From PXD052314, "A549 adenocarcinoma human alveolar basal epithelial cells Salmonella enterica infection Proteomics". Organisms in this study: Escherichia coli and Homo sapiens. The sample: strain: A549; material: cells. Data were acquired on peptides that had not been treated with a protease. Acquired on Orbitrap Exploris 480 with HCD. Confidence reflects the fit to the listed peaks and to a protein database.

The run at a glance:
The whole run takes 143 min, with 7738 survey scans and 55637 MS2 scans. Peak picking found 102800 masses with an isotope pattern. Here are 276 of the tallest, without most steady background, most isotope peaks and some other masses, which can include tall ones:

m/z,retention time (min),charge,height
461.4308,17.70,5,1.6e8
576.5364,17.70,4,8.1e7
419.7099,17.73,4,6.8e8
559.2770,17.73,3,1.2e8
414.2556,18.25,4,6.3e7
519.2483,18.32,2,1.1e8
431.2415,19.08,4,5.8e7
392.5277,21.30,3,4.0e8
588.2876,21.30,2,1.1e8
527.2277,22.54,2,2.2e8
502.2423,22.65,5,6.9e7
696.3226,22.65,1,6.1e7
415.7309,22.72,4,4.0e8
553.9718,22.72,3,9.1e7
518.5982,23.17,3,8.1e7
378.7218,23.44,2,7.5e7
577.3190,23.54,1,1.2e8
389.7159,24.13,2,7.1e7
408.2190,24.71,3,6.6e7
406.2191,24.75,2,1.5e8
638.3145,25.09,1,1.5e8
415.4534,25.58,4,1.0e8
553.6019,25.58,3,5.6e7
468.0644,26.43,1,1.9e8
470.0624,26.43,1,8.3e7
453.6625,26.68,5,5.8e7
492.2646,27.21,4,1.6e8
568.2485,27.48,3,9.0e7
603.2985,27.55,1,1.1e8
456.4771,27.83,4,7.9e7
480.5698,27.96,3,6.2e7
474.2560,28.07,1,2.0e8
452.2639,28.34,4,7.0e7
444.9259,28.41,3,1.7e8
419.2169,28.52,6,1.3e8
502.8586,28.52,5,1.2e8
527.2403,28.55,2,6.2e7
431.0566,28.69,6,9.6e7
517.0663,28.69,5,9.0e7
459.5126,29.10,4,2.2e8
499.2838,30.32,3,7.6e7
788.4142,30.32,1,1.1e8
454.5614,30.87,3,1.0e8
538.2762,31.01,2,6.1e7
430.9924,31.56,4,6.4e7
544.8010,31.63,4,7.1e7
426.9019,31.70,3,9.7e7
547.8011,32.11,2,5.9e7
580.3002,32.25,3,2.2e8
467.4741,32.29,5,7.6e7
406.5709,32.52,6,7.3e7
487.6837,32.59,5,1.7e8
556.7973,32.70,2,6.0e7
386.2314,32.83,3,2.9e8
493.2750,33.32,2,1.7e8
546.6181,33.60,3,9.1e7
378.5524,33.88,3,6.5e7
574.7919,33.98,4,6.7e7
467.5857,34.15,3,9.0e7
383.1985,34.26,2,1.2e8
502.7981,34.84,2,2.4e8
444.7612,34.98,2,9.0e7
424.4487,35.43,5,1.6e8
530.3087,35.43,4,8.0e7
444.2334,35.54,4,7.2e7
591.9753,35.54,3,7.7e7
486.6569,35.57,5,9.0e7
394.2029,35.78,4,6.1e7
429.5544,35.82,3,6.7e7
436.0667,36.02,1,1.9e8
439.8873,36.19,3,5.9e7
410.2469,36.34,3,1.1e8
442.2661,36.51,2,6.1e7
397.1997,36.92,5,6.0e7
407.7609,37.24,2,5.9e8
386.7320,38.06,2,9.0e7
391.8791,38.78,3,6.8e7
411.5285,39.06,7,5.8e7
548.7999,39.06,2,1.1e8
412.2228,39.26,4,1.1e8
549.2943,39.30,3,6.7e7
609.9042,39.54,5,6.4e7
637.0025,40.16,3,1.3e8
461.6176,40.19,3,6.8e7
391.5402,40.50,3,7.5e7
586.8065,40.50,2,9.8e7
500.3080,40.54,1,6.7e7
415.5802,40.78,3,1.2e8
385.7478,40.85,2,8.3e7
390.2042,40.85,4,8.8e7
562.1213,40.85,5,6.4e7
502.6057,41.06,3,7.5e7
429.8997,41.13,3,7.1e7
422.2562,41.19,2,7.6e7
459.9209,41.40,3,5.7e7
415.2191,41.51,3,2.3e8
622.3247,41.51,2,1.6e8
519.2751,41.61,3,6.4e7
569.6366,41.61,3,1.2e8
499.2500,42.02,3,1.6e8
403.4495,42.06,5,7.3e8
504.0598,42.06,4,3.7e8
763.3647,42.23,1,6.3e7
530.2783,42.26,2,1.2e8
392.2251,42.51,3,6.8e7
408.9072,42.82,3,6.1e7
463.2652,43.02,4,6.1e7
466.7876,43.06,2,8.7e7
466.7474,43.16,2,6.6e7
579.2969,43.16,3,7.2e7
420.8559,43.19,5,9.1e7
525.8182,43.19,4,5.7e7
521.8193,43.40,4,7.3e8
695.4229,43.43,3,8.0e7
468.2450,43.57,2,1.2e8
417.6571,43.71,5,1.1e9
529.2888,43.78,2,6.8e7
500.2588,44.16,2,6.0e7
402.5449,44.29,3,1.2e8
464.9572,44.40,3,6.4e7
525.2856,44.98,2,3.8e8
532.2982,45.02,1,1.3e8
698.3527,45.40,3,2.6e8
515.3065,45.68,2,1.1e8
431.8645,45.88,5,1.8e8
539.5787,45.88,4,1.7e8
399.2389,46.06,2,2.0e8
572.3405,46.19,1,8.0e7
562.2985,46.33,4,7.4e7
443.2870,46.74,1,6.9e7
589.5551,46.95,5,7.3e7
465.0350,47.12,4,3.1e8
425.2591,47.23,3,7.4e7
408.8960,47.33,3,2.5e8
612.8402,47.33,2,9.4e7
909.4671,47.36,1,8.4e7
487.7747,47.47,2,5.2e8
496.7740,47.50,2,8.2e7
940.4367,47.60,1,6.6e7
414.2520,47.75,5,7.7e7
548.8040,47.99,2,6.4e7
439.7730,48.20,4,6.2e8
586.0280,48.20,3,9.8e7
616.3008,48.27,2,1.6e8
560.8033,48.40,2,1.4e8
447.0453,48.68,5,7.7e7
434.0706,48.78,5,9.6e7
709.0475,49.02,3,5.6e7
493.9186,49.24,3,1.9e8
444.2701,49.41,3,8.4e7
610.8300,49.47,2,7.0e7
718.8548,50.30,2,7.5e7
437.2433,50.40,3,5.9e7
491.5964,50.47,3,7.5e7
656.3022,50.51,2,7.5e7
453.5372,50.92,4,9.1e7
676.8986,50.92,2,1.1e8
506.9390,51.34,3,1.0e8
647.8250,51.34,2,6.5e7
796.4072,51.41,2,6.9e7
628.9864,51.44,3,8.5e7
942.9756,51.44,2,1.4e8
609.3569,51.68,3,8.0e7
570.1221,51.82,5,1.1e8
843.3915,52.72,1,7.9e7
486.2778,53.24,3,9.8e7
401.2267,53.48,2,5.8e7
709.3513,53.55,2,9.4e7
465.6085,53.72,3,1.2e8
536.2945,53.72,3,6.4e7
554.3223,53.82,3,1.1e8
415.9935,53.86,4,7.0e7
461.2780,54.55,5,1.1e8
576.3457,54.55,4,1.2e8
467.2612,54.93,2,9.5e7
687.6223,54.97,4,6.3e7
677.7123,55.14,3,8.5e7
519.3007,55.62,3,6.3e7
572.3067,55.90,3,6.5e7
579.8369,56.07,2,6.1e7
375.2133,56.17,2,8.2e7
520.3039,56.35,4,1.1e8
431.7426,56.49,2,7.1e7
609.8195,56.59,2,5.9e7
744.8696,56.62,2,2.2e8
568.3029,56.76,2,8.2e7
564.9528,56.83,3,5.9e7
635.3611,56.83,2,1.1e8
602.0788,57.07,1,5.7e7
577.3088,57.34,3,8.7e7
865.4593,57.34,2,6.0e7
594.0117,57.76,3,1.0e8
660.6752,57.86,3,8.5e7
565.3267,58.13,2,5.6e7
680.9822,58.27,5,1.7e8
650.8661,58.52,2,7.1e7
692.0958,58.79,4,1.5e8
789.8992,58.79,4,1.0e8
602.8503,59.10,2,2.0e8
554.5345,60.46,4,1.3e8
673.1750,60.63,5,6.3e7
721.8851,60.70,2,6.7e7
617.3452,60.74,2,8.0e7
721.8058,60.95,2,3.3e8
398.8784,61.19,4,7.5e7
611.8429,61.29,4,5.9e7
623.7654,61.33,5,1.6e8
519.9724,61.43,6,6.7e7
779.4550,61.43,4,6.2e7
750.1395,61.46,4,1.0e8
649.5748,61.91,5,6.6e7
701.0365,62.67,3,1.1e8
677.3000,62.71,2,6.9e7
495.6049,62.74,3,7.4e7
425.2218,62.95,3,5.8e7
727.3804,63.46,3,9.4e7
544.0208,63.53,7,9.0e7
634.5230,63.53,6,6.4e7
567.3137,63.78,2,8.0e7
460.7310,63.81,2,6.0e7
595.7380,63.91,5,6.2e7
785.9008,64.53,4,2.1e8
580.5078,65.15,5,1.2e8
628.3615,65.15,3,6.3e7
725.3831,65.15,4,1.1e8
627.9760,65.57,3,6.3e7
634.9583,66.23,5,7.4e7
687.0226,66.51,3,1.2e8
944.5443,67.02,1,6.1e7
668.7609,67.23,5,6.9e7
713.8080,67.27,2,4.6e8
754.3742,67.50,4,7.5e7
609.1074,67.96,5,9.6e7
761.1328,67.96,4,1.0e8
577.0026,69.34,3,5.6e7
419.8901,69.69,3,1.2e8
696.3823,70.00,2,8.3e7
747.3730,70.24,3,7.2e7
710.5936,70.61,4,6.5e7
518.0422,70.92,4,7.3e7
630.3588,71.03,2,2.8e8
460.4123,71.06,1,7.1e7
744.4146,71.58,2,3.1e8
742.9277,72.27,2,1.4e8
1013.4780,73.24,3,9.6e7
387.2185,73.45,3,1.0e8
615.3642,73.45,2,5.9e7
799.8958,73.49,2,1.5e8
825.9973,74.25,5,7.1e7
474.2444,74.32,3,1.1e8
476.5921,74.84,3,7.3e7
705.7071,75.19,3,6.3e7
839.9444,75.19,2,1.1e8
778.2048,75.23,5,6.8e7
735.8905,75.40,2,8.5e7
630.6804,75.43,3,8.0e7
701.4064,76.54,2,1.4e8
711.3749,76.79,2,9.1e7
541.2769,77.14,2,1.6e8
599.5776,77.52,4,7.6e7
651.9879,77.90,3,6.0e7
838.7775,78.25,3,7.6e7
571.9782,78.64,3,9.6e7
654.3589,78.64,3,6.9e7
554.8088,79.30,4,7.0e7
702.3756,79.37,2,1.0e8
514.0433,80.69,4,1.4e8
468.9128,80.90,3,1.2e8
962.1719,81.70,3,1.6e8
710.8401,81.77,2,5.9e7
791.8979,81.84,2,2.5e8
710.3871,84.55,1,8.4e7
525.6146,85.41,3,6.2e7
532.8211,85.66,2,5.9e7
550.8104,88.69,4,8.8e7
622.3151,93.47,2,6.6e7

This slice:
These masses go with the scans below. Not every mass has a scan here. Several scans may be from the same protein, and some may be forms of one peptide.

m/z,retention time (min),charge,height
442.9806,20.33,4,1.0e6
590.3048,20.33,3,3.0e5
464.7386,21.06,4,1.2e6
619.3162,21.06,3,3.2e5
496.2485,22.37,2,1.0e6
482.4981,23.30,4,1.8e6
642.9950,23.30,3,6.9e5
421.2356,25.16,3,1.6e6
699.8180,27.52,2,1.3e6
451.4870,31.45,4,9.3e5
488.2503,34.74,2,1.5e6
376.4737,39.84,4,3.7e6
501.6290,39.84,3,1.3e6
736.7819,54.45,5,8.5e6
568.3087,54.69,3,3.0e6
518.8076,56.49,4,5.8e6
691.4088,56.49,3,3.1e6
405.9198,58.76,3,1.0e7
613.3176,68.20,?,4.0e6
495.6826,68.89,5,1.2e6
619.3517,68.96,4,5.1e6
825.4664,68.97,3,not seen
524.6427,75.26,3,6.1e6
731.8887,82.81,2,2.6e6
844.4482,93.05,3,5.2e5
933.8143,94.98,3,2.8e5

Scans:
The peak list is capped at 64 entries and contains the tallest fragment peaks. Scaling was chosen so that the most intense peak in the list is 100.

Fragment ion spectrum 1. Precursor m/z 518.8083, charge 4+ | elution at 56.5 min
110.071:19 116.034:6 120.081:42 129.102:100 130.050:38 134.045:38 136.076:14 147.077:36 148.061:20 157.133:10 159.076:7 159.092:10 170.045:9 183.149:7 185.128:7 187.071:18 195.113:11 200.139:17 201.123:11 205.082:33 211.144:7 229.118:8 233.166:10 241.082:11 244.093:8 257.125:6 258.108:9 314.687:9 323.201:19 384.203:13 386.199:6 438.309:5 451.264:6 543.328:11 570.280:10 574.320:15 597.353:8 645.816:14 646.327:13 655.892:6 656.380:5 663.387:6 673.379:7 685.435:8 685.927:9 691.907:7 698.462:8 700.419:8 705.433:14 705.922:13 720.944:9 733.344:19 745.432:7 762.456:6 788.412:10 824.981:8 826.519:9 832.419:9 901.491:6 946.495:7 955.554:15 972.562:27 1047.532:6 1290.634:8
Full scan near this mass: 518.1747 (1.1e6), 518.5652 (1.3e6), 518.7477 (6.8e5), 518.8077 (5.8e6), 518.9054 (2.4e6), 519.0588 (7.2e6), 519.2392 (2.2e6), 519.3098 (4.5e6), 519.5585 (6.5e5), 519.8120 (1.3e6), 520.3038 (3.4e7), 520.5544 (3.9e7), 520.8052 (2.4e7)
Proposed sequence: KKTSEVDLAKPLVKFIQQ, probability 99%
From: Programmed cell death 6-interacting protein (PDCD6IP, Q8WUM4)
Peak annotations: 120.081 immonium F, 129.102 b2++, 130.050 y1-NH3, 147.077 y1, 157.133 LA-CO internal, 183.149 PL-CO internal, 185.128 LA internal, 200.139 AK internal, 201.123 EV-CO internal, 211.144 PL internal, 229.118 EV internal, 257.125 y2-H2O, 258.108 y2-NH3, 386.199 b7-NH3++, 438.309 KPLV internal, 543.328 y14+++, 574.320 b5, 655.892 b12++, 663.387 y5, 673.379 b6, 691.907 y12-NH3++, 698.462 PLVKFI internal, 700.419 y12++, 705.433 b13++, 745.432 y6-NH3, 762.456 y6, 788.412 b7, 901.491 b8, 955.554 y8-NH3, 972.562 y17++

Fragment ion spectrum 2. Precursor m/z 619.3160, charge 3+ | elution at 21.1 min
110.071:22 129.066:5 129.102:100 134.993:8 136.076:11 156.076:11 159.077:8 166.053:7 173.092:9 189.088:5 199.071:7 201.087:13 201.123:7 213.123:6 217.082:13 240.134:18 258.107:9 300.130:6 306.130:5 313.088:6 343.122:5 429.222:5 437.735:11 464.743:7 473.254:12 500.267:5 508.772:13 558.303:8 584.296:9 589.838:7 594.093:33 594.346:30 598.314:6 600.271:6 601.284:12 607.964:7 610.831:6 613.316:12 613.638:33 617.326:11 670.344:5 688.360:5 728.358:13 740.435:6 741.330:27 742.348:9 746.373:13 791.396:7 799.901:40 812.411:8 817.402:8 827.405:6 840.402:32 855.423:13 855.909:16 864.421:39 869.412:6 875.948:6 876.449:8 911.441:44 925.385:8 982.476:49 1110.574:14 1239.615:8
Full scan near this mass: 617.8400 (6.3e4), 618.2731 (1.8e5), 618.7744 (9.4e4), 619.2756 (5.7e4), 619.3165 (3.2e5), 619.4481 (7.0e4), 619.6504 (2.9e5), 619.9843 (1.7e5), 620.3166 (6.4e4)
Proposed sequence: KEGSSKEKAAVFRSMNS, probability 99%
From: Aminoacyl tRNA synthase complex-interacting multifunctional protein 2 (AIMP2, Q13155)
Peak annotations: 240.134 b2-H2O, 429.222 b8-NH3++, 437.735 b8++, 464.743 b9-NH3++, 473.254 b9++, 508.772 b10++, 558.303 b11++, 613.316 parent-H2O+++, 613.638 parent-NH3+++, 617.326 b6, 728.358 b7-H2O, 741.330 y6, 746.373 b7, 799.901 y15++, 840.402 y7, 855.423 y16-H2O++, 855.909 y16-NH3++, 864.421 y16++, 875.948 b16++, 876.449 b16++ iso1, 911.441 y8, 982.476 y9, 1110.574 y10, 1239.615 y11

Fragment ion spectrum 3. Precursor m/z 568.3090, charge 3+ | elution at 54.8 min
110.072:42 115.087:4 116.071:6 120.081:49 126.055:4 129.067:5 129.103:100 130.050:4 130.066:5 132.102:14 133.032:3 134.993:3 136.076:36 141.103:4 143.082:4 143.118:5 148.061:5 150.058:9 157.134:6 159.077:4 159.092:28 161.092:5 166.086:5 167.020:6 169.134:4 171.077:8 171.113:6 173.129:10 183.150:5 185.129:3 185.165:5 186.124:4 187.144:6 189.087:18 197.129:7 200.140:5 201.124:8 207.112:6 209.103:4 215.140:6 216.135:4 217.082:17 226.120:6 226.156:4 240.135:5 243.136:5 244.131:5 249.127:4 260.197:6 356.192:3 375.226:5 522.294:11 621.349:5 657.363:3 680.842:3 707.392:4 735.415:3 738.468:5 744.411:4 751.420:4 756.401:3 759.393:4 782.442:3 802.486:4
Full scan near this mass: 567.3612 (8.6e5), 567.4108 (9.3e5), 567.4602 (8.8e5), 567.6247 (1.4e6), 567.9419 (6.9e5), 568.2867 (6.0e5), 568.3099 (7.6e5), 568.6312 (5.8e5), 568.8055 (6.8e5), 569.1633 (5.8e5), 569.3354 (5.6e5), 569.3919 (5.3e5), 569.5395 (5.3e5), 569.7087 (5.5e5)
Proposed sequence: HALEKNEVDLVVHSL, probability 90%
From: Porphobilinogen deaminase (HMBS, P08397)
Peak annotations: 110.072 immonium H, 132.102 y1, 201.124 y2-H2O, 209.103 b2, 226.120 b4++, 356.192 y3, 782.442 y7

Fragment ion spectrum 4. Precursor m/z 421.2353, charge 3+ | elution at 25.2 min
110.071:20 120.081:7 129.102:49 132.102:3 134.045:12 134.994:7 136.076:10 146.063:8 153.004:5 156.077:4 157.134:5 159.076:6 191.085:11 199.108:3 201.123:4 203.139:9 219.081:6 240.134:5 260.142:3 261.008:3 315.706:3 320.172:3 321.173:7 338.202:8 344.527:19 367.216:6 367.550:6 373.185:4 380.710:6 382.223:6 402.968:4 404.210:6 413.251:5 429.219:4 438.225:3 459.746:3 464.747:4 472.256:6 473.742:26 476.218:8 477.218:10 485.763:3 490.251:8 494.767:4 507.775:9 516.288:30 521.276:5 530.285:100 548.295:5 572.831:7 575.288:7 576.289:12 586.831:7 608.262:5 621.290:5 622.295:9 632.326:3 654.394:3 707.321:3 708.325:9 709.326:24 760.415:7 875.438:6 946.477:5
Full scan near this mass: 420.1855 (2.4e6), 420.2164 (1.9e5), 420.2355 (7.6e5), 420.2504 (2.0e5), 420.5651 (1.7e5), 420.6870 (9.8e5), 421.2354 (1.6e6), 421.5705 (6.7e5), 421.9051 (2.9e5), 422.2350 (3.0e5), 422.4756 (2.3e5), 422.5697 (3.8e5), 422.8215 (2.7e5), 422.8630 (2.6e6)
Proposed sequence: TRDKMKDAIIA, probability 99%
From: Programmed cell death 6-interacting protein (PDCD6IP, Q8WUM4)
Peak annotations: 203.139 y2, 373.185 b3, 380.710 b6++, 429.219 b7-H2O++, 438.225 b7++, 473.742 b8++, 521.276 b9-H2O++, 530.285 b9++, 586.831 b10++, 632.326 b5, 760.415 b6, 875.438 b7, 946.477 b8

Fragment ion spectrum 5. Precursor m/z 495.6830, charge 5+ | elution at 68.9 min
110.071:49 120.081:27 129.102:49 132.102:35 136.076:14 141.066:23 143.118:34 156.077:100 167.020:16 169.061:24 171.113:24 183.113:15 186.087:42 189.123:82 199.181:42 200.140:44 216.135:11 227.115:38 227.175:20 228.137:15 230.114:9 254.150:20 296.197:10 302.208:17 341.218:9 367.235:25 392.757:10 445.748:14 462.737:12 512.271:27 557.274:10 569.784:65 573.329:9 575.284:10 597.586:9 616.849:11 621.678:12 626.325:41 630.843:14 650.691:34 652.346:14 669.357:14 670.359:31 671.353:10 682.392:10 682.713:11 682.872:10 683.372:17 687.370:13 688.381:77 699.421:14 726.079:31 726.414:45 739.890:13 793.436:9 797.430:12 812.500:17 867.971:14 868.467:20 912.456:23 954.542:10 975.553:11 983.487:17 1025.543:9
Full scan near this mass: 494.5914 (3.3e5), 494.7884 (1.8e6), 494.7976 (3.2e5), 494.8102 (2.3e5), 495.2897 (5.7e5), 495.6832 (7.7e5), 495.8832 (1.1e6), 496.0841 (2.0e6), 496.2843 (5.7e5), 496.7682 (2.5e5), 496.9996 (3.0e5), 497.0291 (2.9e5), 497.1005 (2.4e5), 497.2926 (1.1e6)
Proposed sequence: ANLLLSKGAKNILDVARQLNDAH, probability 99%
From: Porphobilinogen deaminase (HMBS, P08397)
Peak annotations: 110.071 immonium H, 156.077 y1, 169.061 b2-NH3, 186.087 b2, 227.115 y2, 341.218 NLL internal, 462.737 y8++, 512.271 y9++, 569.784 y10++, 621.678 y17+++, 626.325 y11++, 650.691 y18+++, 682.872 y12++, 683.372 y12++ iso1, 688.381 y19+++, 726.079 y20+++, 726.414 y20+++ iso1, 739.890 y13++, 867.971 y16++, 868.467 y16++ iso1

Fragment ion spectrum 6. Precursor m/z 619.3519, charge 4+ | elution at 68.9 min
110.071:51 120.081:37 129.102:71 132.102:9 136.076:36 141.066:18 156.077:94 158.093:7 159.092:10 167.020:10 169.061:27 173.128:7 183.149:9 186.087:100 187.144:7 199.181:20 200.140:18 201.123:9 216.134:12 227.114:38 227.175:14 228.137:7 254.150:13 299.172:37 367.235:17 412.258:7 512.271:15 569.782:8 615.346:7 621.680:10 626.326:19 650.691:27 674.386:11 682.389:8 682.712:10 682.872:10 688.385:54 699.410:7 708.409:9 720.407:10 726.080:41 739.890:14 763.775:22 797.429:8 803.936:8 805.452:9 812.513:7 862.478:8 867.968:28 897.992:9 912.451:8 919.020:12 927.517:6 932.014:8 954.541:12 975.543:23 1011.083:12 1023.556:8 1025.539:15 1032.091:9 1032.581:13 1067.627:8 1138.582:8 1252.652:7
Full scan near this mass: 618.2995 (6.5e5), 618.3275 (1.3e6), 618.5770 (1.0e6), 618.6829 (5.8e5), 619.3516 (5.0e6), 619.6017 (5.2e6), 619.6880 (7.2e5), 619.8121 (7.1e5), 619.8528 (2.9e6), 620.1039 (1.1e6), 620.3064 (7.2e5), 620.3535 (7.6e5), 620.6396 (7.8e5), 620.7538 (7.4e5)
Same neutral mass as scan 5, in a different charge state and at about the same time. Recurring here: that scan's y11++, y12++, y13++, y16++, y17+++, y18+++, y19+++ and y20+++.
Proposed sequence: ANLLLSKGAKNILDVARQLNDAH, probability 99%
From: Porphobilinogen deaminase (HMBS, P08397)
Peak annotations: 110.071 immonium H, 156.077 y1, 158.093 a2, 169.061 b2-NH3, 173.128 LS-CO internal, 186.087 b2, 199.181 LL-CO internal, 200.140 AK internal, 201.123 LS internal, 216.134 SK internal, 227.114 y2, 227.175 LL internal, 299.172 b3, 412.258 b4, 512.271 y9++, 569.782 y10++, 621.680 y17+++, 626.326 y11++, 650.691 y18+++, 682.872 y12++, 688.385 y19+++, 726.080 y20+++, 739.890 y13++, 763.775 y21+++, 803.936 y14++, 867.968 y16++, 932.014 y17++, 1023.556 y19-NH3++

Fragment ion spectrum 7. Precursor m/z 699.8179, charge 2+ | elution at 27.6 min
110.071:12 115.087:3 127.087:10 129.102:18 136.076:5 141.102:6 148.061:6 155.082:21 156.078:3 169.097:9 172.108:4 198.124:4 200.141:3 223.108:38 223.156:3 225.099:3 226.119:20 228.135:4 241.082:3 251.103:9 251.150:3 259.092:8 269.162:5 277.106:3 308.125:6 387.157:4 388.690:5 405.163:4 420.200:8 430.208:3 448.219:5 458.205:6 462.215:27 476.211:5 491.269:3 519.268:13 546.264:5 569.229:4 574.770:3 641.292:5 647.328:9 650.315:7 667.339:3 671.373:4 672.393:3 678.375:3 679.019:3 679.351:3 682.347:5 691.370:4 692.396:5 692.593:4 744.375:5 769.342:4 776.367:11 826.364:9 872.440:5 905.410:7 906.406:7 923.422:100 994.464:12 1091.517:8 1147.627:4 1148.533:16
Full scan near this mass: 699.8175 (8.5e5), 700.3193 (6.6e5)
Proposed sequence: SYGPAPGAGHVQEE, probability 99%
From: Aminoacyl tRNA synthase complex-interacting multifunctional protein 2 (AIMP2, Q13155)
Peak annotations: 110.071 immonium H, 127.087 GP-CO internal, 136.076 immonium Y, 141.102 PA-CO internal, 148.061 y1, 155.082 GP internal, 169.097 PA internal, 200.141 VQ-CO internal, 223.108 a2, 226.119 GPA internal, 228.135 VQ internal, 251.103 b2, 259.092 y2-H2O, 277.106 y2, 308.125 b3, 387.157 y3-H2O, 405.163 y3, 420.200 PGAGH internal, 448.219 a5, 458.205 b5-H2O, 462.215 y9++, 476.211 b5, 519.268 PGAGHV internal, 546.264 y11++, 574.770 y12++, 641.292 y5, 769.342 y7, 826.364 y8, 905.410 y9-H2O, 906.406 y9-NH3, 923.422 y9, 994.464 b11, 1091.517 y11, 1148.533 y12

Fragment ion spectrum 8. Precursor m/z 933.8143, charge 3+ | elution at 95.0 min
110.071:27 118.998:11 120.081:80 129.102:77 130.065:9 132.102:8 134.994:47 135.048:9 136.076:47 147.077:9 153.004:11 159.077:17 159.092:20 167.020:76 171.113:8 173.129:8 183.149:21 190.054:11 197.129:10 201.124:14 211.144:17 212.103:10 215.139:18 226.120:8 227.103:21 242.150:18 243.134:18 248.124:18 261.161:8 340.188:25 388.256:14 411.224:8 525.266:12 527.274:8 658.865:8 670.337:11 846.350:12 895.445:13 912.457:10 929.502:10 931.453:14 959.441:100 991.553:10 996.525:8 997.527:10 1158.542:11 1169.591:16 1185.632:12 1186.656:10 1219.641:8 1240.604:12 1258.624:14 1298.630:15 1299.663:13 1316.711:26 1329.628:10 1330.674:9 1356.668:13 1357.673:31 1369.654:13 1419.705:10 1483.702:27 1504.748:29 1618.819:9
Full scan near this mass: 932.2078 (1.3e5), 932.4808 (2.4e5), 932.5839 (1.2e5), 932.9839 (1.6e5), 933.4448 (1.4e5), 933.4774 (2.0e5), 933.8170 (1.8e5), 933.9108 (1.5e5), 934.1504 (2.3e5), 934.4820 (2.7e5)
Proposed sequence: [Acetyl]-M[Oxidation]EGQRWLPLEANPEVTNQFLKQL, probability 90%
From: Ubiquitin carboxyl-terminal hydrolase isozyme L3 (UCHL3, P15374)
Peak annotations: 120.081 immonium F, 132.102 y1, 159.092 immonium W, 190.054 b1, 242.150 y2-H2O, 243.134 y2-NH3, 340.188 PLE internal, 388.256 y3, 411.224 PLEA internal, 525.266 PLEAN internal, 658.865 y11++, 846.350 b6, 895.445 b7-CH4SO, 959.441 b7, 991.553 y8, 1169.591 b9, 1298.630 b10, 1316.711 y11, 1369.654 b11, 1419.705 b12-CH4SO, 1483.702 b12

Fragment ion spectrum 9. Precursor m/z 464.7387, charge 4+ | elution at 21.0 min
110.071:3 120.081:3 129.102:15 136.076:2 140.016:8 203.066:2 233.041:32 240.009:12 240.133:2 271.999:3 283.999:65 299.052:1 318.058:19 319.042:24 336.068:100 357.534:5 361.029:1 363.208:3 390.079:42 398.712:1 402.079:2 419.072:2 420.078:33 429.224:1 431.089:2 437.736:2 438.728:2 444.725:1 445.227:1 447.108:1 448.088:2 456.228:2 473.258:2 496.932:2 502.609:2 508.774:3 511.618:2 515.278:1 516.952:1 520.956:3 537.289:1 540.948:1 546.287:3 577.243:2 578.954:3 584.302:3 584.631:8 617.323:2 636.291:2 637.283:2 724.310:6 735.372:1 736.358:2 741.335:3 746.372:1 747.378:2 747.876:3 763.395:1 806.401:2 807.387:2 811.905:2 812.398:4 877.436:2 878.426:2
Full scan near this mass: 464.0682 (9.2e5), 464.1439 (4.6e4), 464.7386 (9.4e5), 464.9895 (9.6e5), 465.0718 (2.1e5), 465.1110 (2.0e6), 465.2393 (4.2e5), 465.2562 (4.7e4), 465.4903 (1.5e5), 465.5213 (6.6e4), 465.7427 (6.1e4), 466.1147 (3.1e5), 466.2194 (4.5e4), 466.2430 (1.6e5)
Same neutral mass as scan 2, in a different charge state and at about the same time. Recurring here: that scan's b6, b7, b8++, b9++, b10++ and y6.
Proposed sequence: KEGSSKEKAAVFRSMNS, probability 90%
From: Aminoacyl tRNA synthase complex-interacting multifunctional protein 2 (AIMP2, Q13155)
Peak annotations: 120.081 immonium F, 203.066 y2-NH3, 240.133 b2-H2O, 429.224 b8-NH3++, 437.736 b8++, 456.228 y8++, 473.258 b9++, 502.609 b14+++, 508.774 b10++, 546.287 b15+++, 577.243 y5-NH3, 584.302 b16+++, 617.323 b6, 724.310 y6-NH3, 741.335 y6, 746.372 b7

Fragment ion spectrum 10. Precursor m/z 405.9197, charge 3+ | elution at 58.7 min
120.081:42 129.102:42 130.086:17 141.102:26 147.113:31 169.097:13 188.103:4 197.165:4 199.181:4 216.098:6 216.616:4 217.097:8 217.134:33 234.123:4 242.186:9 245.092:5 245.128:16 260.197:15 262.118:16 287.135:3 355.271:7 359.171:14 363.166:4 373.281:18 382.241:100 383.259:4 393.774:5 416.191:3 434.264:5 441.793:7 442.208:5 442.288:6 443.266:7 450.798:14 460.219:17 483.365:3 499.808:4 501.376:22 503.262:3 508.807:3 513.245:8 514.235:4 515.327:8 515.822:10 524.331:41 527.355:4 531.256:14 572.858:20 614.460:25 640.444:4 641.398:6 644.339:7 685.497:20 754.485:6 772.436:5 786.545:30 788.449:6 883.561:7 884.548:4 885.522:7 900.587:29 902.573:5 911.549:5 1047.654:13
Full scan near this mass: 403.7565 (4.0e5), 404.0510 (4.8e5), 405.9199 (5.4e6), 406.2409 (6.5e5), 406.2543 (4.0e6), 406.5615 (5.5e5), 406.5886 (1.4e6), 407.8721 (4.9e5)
Proposed sequence: APFNTALKLLK, probability 99%
From: Aminoacyl tRNA synthase complex-interacting multifunctional protein 2 (AIMP2, Q13155)
Peak annotations: 120.081 immonium F, 129.102 y1-H2O, 130.086 y1-NH3, 141.102 a2, 147.113 y1, 169.097 b2, 188.103 NT-CO internal, 216.098 NT internal, 217.134 PF-CO internal, 234.123 FN-CO internal, 242.186 y2-H2O, 245.128 PF internal, 260.197 y2, 262.118 FN internal, 287.135 NTA internal, 355.271 y3-H2O, 359.171 PFN internal, 363.166 FNT internal, 373.281 y3, 382.241 y10+++, 393.774 y7++, 441.793 y8-H2O++, 442.288 y8-NH3++, 450.798 y8++, 460.219 PFNT internal, 483.365 y4-H2O, 501.376 y4, 503.262 a5, 513.245 b5-H2O, 515.327 y9-H2O++, 515.822 y9-NH3++, 524.331 y9++, 531.256 b5, 572.858 y10++, 614.460 y5, 644.339 PFNTAL internal, 685.497 y6, 786.545 y7, 883.561 y8-NH3, 900.587 y8, 1047.654 y9

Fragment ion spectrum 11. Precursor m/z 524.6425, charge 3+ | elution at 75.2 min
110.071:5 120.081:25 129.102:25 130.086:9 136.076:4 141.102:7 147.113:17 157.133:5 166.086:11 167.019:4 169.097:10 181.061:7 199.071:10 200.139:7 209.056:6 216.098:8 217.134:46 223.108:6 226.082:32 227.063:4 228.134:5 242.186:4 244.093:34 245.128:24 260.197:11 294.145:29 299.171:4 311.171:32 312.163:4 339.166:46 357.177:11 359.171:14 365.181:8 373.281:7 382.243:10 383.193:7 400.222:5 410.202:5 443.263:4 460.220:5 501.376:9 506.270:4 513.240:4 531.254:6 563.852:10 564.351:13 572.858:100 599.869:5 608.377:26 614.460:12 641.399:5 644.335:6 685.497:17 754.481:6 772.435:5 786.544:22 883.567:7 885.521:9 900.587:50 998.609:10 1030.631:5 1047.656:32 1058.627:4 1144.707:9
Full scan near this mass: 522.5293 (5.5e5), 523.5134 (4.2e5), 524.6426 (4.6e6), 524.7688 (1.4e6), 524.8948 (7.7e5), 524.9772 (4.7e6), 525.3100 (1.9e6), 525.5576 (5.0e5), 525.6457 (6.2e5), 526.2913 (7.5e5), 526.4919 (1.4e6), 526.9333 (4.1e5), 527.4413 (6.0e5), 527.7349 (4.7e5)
Relative to scan 10, this peptide measures about 356.17 Da heavier. The peaks in common include that scan's y3, y4, y5, y6, y7, y8, y9 and y10++.
Proposed sequence: ENLAPFNTALKLLK, probability 99%
From: Aminoacyl tRNA synthase complex-interacting multifunctional protein 2 (AIMP2, Q13155)
Peak annotations: 120.081 immonium F, 129.102 y1-H2O, 130.086 y1-NH3, 141.102 AP-CO internal, 147.113 y1, 169.097 AP internal, 200.139 NL-CO internal, 216.098 a2, 217.134 PF-CO internal, 226.082 b2-H2O, 228.134 NL internal, 242.186 y2-H2O, 244.093 b2, 245.128 PF internal, 260.197 y2, 299.171 NLA internal, 339.166 b3-H2O, 357.177 b3, 359.171 PFN internal, 373.281 y3, 400.222 NTAL internal, 410.202 b4-H2O, 460.220 PFNT internal, 501.376 y4, 531.254 PFNTA internal, 563.852 y10-H2O++, 564.351 y10-H2O++ iso1, 572.858 y10++, 599.869 y11-NH3++, 608.377 y11++, 614.460 y5, 685.497 y6, 786.544 y7, 883.567 y8-NH3, 900.587 y8, 1030.631 y9-NH3, 1047.656 y9, 1144.707 y10

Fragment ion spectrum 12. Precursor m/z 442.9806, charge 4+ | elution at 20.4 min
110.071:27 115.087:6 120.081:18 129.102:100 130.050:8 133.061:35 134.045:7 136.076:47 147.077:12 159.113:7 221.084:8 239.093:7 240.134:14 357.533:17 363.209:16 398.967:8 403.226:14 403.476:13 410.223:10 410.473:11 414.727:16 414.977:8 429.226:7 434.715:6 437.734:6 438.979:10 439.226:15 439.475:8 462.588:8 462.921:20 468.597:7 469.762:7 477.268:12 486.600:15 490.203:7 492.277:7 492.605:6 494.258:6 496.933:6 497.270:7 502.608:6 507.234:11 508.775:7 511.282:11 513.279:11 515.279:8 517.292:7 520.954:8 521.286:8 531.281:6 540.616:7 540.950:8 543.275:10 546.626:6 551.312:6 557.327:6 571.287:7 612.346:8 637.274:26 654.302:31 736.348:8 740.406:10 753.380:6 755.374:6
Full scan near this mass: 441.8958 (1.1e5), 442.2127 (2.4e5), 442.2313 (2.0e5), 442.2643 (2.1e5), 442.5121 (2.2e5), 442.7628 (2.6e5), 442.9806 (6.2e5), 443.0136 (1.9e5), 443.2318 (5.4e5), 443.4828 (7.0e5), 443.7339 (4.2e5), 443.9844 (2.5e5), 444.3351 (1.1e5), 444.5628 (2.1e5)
Compared with scan 9, this peptide measures about 87.03 Da lighter. Shared peaks include that scan's b8++, b10++ and b14+++. Shifted by that mass: scan 9's y6 to 654.302 (y5 here).
Proposed sequence: KEGSSKEKAAVFRSMN, probability 90%
From: Aminoacyl tRNA synthase complex-interacting multifunctional protein 2 (AIMP2, Q13155)
Peak annotations: 120.081 immonium F, 133.061 y1, 240.134 b2-H2O, 429.226 b8-NH3++, 437.734 b8++, 439.226 y8-H2O++, 490.203 y4-NH3, 502.608 b14+++, 507.234 y4, 508.775 b10++, 637.274 y5-NH3, 654.302 y5, 736.348 y6-NH3, 753.380 y6

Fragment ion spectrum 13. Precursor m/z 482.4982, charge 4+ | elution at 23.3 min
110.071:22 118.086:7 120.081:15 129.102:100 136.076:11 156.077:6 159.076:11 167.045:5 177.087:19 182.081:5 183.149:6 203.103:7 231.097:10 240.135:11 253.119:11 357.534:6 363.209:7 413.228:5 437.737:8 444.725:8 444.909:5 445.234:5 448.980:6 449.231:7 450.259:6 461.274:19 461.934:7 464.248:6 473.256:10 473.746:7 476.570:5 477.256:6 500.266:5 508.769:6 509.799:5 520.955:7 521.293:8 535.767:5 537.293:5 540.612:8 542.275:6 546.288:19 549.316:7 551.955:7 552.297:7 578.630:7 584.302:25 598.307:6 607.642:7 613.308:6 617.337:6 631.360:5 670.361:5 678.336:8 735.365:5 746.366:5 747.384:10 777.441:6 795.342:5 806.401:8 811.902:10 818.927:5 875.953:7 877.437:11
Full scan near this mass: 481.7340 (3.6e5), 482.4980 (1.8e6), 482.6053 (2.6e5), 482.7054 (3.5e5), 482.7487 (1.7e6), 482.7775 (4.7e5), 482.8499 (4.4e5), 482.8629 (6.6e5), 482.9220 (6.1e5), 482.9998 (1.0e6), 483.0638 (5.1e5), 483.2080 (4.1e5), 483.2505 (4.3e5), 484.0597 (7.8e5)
Compared with scan 2, this peptide measures about 71.04 Da heavier. The peaks in common include scan 2's b6, b7, b8++, b9++, b10++ and b16++.
Proposed sequence: KEGSSKEKAAVFRSMNSA, probability 90%
From: Aminoacyl tRNA synthase complex-interacting multifunctional protein 2 (AIMP2, Q13155)
Peak annotations: 120.081 immonium F, 159.076 y2-H2O, 177.087 y2, 240.135 b2-H2O, 437.737 b8++, 464.248 b9-H2O++, 473.256 b9++, 500.266 b10-NH3++, 508.769 b10++, 546.288 b15+++, 584.302 b16+++, 613.308 b17+++, 617.337 b6, 746.366 b7, 795.342 y7-NH3, 818.927 b15++, 875.953 b16++

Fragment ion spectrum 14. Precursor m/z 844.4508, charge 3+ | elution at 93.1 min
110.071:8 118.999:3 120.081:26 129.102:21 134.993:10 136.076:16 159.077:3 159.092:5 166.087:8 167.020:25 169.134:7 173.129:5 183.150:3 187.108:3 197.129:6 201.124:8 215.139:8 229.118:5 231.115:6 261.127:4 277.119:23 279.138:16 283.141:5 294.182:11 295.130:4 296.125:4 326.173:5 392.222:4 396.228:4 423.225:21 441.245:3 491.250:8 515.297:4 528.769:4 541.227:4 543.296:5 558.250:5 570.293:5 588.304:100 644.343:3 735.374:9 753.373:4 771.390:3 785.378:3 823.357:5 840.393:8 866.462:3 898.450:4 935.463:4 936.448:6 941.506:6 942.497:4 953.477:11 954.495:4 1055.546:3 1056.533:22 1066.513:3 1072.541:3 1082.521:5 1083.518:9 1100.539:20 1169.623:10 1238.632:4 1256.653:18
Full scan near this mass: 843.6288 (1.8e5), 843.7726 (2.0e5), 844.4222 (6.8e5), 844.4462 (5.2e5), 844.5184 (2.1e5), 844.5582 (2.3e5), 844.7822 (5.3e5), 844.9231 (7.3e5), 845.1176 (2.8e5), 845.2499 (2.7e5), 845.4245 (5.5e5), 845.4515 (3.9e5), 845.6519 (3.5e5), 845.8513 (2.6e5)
Proposed sequence: SALSREPTVDISPDTVGTLSLIM[Oxidation]L, probability 90%
From: Programmed cell death 6-interacting protein (PDCD6IP, Q8WUM4)
Peak annotations: 159.077 b2, 215.139 y2-CH4SO, 261.127 y2-H2O, 279.138 y2, 392.222 y3, 515.297 b5, 528.769 b10++, 644.343 b6, 941.506 b9, 1056.533 b10, 1169.623 b11, 1238.632 b12-H2O, 1256.653 b12

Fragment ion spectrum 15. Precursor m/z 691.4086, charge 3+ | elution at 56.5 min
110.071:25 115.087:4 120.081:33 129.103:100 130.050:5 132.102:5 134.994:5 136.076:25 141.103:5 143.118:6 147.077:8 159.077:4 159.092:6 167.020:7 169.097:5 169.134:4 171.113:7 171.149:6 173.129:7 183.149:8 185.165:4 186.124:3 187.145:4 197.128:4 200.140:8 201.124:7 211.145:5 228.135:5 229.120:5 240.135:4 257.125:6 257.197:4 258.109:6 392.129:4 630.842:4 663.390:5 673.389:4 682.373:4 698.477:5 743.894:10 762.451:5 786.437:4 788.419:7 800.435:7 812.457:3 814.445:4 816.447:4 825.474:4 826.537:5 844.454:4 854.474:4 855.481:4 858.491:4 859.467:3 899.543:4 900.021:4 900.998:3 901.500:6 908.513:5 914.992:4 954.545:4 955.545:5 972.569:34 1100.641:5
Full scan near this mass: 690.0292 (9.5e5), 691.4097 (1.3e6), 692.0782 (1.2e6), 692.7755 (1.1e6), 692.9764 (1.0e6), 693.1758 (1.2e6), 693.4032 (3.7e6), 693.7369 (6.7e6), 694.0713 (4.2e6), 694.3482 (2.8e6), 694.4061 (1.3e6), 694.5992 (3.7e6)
The same neutral mass as scan 1, in a different charge state and at about the same time. The peaks in common include scan 1's b2++, b6, b7, b8, y1, y5 and y6.
Proposed sequence: KKTSEVDLAKPLVKFIQQ, probability 99%
From: Programmed cell death 6-interacting protein (PDCD6IP, Q8WUM4)
Peak annotations: 120.081 immonium F, 129.103 b2++, 130.050 y1-NH3, 147.077 y1, 171.113 b3-NH3++, 183.149 PL-CO internal, 200.140 AK internal, 201.124 EV-CO internal, 211.145 PL internal, 229.120 EV internal, 257.125 y2-H2O, 257.197 b2, 258.109 y2-NH3, 663.390 y5, 673.389 b6, 762.451 y6, 788.419 b7, 899.543 b16++, 901.500 b8, 908.513 y16++, 1100.641 b10

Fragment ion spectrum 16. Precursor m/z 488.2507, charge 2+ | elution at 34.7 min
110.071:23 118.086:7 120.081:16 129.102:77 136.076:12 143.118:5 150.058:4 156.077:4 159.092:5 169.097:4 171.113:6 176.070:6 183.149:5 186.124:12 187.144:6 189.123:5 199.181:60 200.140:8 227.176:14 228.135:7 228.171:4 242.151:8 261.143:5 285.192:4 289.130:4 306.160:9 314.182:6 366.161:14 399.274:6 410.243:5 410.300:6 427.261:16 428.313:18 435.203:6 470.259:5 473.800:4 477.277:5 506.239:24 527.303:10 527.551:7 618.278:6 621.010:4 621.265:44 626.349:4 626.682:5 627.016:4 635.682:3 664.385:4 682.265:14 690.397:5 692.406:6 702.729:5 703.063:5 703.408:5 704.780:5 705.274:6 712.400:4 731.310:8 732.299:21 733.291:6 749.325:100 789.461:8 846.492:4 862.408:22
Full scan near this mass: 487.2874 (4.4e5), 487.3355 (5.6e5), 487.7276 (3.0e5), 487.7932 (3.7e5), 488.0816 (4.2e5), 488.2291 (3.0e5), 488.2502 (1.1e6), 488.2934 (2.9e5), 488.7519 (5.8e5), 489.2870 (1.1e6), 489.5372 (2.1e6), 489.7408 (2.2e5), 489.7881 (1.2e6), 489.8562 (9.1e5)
Proposed sequence: LLQDAERM, probability 99%
From: Tensin-4 (TNS4, Q8IZW8)
Peak annotations: 150.058 y1, 199.181 a2, 227.176 b2, 242.151 LQ internal, 289.130 y2-NH3, 306.160 y2, 366.161 y6-H2O++, 435.203 y3, 470.259 b4, 506.239 y4, 621.265 y5, 731.310 y6-H2O, 732.299 y6-NH3, 749.325 y6, 862.408 y7

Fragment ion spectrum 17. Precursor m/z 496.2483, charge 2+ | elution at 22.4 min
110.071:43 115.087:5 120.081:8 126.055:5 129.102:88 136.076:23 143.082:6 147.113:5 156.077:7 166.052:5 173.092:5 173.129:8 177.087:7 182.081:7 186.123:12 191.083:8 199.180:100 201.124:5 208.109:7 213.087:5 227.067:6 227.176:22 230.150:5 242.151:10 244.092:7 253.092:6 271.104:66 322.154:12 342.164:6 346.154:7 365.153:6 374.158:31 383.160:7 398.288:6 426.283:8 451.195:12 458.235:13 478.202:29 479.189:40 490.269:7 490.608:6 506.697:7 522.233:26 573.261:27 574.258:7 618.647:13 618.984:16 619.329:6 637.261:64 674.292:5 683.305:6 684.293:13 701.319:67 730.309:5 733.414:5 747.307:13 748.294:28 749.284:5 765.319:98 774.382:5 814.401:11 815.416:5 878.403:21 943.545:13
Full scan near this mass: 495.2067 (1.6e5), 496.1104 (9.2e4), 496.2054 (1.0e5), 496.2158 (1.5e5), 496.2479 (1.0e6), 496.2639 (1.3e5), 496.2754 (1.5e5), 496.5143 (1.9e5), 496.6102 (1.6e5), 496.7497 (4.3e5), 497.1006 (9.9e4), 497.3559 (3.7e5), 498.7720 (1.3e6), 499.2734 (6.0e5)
Relative to scan 16, this peptide measures about 16.00 Da heavier. Recurring here: scan 16's b2. Shifted by that mass: that scan's y1 to 166.052, y2 to 322.154, y3 to 451.195, y4 to 522.233, y5 to 637.261.
Proposed sequence: LLQDAERM[Oxidation], probability 99%
From: Tensin-4 (TNS4, Q8IZW8)
Peak annotations: 166.052 y1, 199.180 a2, 227.176 b2, 322.154 y2, 374.158 y6-H2O++, 383.160 y6++, 451.195 y3, 458.235 y4-CH4SO, 522.233 y4, 573.261 y5-CH4SO, 637.261 y5, 701.319 y6-CH4SO, 747.307 y6-H2O, 748.294 y6-NH3, 765.319 y6, 814.401 y7-CH4SO, 878.403 y7

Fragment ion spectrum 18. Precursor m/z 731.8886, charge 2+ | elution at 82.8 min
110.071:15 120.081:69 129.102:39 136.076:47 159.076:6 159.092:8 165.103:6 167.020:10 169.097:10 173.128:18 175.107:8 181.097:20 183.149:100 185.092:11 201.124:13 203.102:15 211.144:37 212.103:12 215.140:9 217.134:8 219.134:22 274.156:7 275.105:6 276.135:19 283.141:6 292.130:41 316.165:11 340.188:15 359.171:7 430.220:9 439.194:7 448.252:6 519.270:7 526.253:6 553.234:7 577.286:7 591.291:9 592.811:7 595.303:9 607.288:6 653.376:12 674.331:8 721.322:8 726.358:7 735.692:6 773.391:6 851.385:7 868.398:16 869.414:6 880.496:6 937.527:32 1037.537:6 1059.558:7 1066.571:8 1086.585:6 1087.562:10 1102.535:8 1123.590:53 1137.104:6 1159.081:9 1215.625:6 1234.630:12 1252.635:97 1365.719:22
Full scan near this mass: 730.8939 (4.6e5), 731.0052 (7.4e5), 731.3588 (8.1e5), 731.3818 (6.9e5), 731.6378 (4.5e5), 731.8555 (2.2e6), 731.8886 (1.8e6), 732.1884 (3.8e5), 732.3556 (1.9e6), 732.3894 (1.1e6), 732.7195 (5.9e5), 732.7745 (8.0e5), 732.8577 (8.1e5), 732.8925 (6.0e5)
Proposed sequence: PIEGEGNIARFLF, probability 99%
From: Aminoacyl tRNA synthase complex-interacting multifunctional protein 2 (AIMP2, Q13155)
Peak annotations: 120.081 immonium F, 183.149 a2, 211.144 b2, 340.188 b3, 519.270 b10++, 526.253 b5, 592.811 b11++, 653.376 y5, 880.496 y7, 937.527 y8, 1037.537 b10, 1066.571 y9, 1123.590 y10, 1234.630 y11-H2O, 1252.635 y11, 1365.719 y12

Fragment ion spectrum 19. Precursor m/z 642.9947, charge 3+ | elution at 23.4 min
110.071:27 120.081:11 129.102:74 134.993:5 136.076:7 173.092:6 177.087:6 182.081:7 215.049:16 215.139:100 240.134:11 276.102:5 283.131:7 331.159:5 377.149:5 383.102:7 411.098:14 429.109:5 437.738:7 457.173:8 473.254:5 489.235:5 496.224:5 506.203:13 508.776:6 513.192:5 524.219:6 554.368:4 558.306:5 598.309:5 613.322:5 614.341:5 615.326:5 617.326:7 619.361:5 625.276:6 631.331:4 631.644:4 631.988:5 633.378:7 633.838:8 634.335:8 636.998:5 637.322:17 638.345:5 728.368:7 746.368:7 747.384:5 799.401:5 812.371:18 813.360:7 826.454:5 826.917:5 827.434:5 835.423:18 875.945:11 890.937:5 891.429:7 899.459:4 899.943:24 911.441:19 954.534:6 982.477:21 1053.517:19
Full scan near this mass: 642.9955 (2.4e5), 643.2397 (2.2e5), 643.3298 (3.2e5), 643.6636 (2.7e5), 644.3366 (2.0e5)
The same neutral mass as scan 13, at another charge and at about the same time. Recurring here: scan 13's b6, b7, b8++, b9++, b10++, b16++ and y2.
Proposed sequence: KEGSSKEKAAVFRSMNSA, probability 99%
From: Aminoacyl tRNA synthase complex-interacting multifunctional protein 2 (AIMP2, Q13155)
Peak annotations: 120.081 immonium F, 177.087 y2, 240.134 b2-H2O, 437.738 b8++, 473.254 b9++, 489.235 b5, 508.776 b10++, 558.306 b11++, 617.326 b6, 636.998 parent-H2O+++, 637.322 parent-NH3+++, 746.368 b7, 812.371 y7, 835.423 y16++, 875.945 b16++, 890.937 y17-H2O++, 891.429 y17-NH3++, 899.943 y17++, 911.441 y8, 982.477 y9, 1053.517 y10

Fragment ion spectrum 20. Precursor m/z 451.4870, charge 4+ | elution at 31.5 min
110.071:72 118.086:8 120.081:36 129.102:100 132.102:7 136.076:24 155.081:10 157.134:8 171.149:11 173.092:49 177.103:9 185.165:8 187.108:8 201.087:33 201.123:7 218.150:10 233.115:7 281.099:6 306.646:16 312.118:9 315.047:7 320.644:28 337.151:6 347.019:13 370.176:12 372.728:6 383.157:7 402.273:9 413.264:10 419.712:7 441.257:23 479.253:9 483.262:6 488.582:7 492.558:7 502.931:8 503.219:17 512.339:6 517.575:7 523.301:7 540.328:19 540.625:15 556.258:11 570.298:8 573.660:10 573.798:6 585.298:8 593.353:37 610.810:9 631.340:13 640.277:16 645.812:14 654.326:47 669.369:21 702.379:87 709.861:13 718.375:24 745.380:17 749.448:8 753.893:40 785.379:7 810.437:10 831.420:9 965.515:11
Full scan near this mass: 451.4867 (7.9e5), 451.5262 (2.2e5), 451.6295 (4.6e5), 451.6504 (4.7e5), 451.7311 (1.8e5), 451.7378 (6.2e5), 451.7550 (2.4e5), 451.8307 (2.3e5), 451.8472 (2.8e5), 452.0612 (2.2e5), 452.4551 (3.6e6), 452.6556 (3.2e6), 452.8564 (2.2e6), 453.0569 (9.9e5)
Proposed sequence: RGDSSHVVSEGVPRIHA, probability 99%
From: Biogenesis of lysosome-related organelles complex 1 subunit 4 (BLOC1S4, Q9NUP1)
Peak annotations: 110.071 immonium H, 320.644 b6++, 370.176 b7++, 419.712 b8++, 483.262 y9++, 488.582 b14+++, 503.219 b5, 556.258 b11++, 593.353 y5, 640.277 b6, 645.812 b13-NH3++, 654.326 b13++, 749.448 y7, 965.515 y9

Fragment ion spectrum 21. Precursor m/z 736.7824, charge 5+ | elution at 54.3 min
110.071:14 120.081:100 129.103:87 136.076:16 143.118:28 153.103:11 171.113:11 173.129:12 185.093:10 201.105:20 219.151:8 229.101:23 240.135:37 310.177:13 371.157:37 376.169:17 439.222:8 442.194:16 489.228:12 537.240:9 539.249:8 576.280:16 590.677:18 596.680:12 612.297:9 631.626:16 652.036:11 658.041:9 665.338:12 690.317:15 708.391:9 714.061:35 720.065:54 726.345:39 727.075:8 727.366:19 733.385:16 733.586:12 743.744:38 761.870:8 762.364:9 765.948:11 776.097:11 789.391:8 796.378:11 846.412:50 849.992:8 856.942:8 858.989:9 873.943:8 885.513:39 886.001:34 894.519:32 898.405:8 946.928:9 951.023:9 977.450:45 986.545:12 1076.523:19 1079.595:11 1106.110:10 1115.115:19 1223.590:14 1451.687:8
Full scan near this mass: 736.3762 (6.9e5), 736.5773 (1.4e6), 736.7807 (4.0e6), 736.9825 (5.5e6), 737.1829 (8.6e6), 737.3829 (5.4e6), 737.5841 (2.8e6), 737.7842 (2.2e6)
Proposed sequence: no confident match

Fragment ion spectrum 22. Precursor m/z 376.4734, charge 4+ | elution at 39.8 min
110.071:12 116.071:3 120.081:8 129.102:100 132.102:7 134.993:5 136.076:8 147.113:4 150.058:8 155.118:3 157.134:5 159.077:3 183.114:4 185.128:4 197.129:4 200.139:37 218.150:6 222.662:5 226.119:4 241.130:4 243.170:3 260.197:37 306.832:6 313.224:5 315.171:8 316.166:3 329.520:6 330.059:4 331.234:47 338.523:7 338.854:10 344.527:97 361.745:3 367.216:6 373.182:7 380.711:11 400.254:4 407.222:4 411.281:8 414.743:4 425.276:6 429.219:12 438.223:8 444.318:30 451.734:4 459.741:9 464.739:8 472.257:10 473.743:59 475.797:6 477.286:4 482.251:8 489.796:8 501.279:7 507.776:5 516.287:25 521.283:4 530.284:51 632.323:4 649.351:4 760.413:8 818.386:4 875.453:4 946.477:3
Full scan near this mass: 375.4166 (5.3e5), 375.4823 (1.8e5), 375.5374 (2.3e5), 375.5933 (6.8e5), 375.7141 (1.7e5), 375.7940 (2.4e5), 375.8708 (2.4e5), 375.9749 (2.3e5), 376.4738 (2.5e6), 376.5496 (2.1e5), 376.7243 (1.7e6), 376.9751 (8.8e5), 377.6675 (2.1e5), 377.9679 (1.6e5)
Compared with scan 4, this peptide measures about 241.18 Da heavier. Shared peaks include that scan's b3, b5, b6, b6++, b7++, b8, b8++ and b9++. Shifted by that mass: that scan's y2 to 444.318 (y4 here).
Proposed sequence: TRDKMKDAIIAKL, probability 99%
From: Programmed cell death 6-interacting protein (PDCD6IP, Q8WUM4)
Peak annotations: 132.102 y1, 157.134 AI-CO internal, 185.128 AI internal, 200.139 AK internal, 222.662 y4++, 241.130 b2-NH3, 243.170 y2-NH3, 260.197 y2, 313.224 y3-H2O, 316.166 b8+++, 331.234 y3, 373.182 b3, 380.711 b6++, 429.219 b7-H2O++, 438.223 b7++, 444.318 y4, 464.739 b8-H2O++, 473.743 b8++, 501.279 b4, 521.283 b9-H2O++, 530.284 b9++, 632.323 b5, 760.413 b6, 946.477 b8

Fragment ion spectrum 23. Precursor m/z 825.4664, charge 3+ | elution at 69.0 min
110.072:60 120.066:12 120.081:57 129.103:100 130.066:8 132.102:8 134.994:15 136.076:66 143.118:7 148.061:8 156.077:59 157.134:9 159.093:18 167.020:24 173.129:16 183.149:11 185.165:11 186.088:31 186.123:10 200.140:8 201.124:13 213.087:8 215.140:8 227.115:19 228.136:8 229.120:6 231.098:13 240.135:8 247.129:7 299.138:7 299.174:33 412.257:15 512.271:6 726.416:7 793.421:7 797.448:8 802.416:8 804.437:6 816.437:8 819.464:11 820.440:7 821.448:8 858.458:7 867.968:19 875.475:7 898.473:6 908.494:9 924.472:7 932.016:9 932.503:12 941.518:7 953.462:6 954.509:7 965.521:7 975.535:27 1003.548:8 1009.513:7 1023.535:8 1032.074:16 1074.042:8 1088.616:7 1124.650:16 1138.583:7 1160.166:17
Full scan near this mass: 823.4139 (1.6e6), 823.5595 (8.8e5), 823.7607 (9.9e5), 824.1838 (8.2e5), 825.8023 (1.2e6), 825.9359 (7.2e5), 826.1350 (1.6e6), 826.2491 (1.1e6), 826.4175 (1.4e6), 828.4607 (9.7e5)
Same neutral mass as scan 6, in a different charge state and at about the same time. The peaks in common include scan 6's b2, b3, b4, y1, y2, y9++, y16++ and y17++.
Proposed sequence: ANLLLSKGAKNILDVARQLNDAH, probability 99%
From: Porphobilinogen deaminase (HMBS, P08397)
Peak annotations: 110.072 immonium H, 156.077 y1, 186.088 b2, 227.115 y2, 299.174 b3, 412.257 b4, 512.271 y9++, 819.464 parent-H2O+++, 867.968 y16++, 924.472 y8, 932.016 y17++, 975.535 y18++, 1023.535 y9, 1032.074 y19++, 1088.616 y20++, 1124.650 b21++, 1160.166 b22++

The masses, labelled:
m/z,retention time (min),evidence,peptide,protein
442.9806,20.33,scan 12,KEGSSKEKAAVFRSMN,AIMP2
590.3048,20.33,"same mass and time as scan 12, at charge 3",KEGSSKEKAAVFRSMN,AIMP2
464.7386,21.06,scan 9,KEGSSKEKAAVFRSMNS,AIMP2
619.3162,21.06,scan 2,KEGSSKEKAAVFRSMNS,AIMP2
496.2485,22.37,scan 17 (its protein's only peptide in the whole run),LLQDAERM[Oxidation],TNS4 (rests on one peptide)
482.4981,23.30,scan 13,KEGSSKEKAAVFRSMNSA,AIMP2
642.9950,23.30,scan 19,KEGSSKEKAAVFRSMNSA,AIMP2
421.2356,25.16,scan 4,TRDKMKDAIIA,PDCD6IP
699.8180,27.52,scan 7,SYGPAPGAGHVQEE,AIMP2
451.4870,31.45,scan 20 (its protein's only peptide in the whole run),RGDSSHVVSEGVPRIHA,BLOC1S4 (rests on one peptide)
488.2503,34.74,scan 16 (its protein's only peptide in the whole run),LLQDAERM,TNS4 (rests on one peptide)
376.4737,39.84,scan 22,TRDKMKDAIIAKL,PDCD6IP
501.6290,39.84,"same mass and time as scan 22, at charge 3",TRDKMKDAIIAKL,PDCD6IP
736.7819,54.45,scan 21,unknown,-
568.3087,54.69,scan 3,HALEKNEVDLVVHSL,HMBS
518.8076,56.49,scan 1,KKTSEVDLAKPLVKFIQQ,PDCD6IP
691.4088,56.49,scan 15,KKTSEVDLAKPLVKFIQQ,PDCD6IP
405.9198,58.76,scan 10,APFNTALKLLK,AIMP2
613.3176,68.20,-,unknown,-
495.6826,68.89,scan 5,ANLLLSKGAKNILDVARQLNDAH,HMBS
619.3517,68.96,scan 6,ANLLLSKGAKNILDVARQLNDAH,HMBS
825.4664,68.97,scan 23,ANLLLSKGAKNILDVARQLNDAH,HMBS
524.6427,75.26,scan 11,ENLAPFNTALKLLK,AIMP2
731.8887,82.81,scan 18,PIEGEGNIARFLF,AIMP2
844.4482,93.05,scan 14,SALSREPTVDISPDTVGTLSLIM[Oxidation]L,PDCD6IP
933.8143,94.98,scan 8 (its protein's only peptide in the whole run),[Acetyl]-M[Oxidation]EGQRWLPLEANPEVTNQFLKQL,UCHL3 (rests on one peptide)

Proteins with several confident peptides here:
- Scans 1, 4, 14, 15 and 22: 4 peptides of Programmed cell death 6-interacting protein (PDCD6IP, Q8WUM4). These scans cover residues 10-27, 169-192 and 204-216 of its 868 residues.
- Scans 2, 7, 9, 10, 11, 12, 13, 18 and 19: 7 peptides of Aminoacyl tRNA synthase complex-interacting multifunctional protein 2 (AIMP2, Q13155). These scans cover residues 34-47, 206-218, 245-262 and 307-320 of its 320 residues.
- Scans 3, 5, 6 and 23: 2 peptides of Porphobilinogen deaminase (HMBS, P08397). These scans cover residues 83-97 and 339-361 of its 361 residues.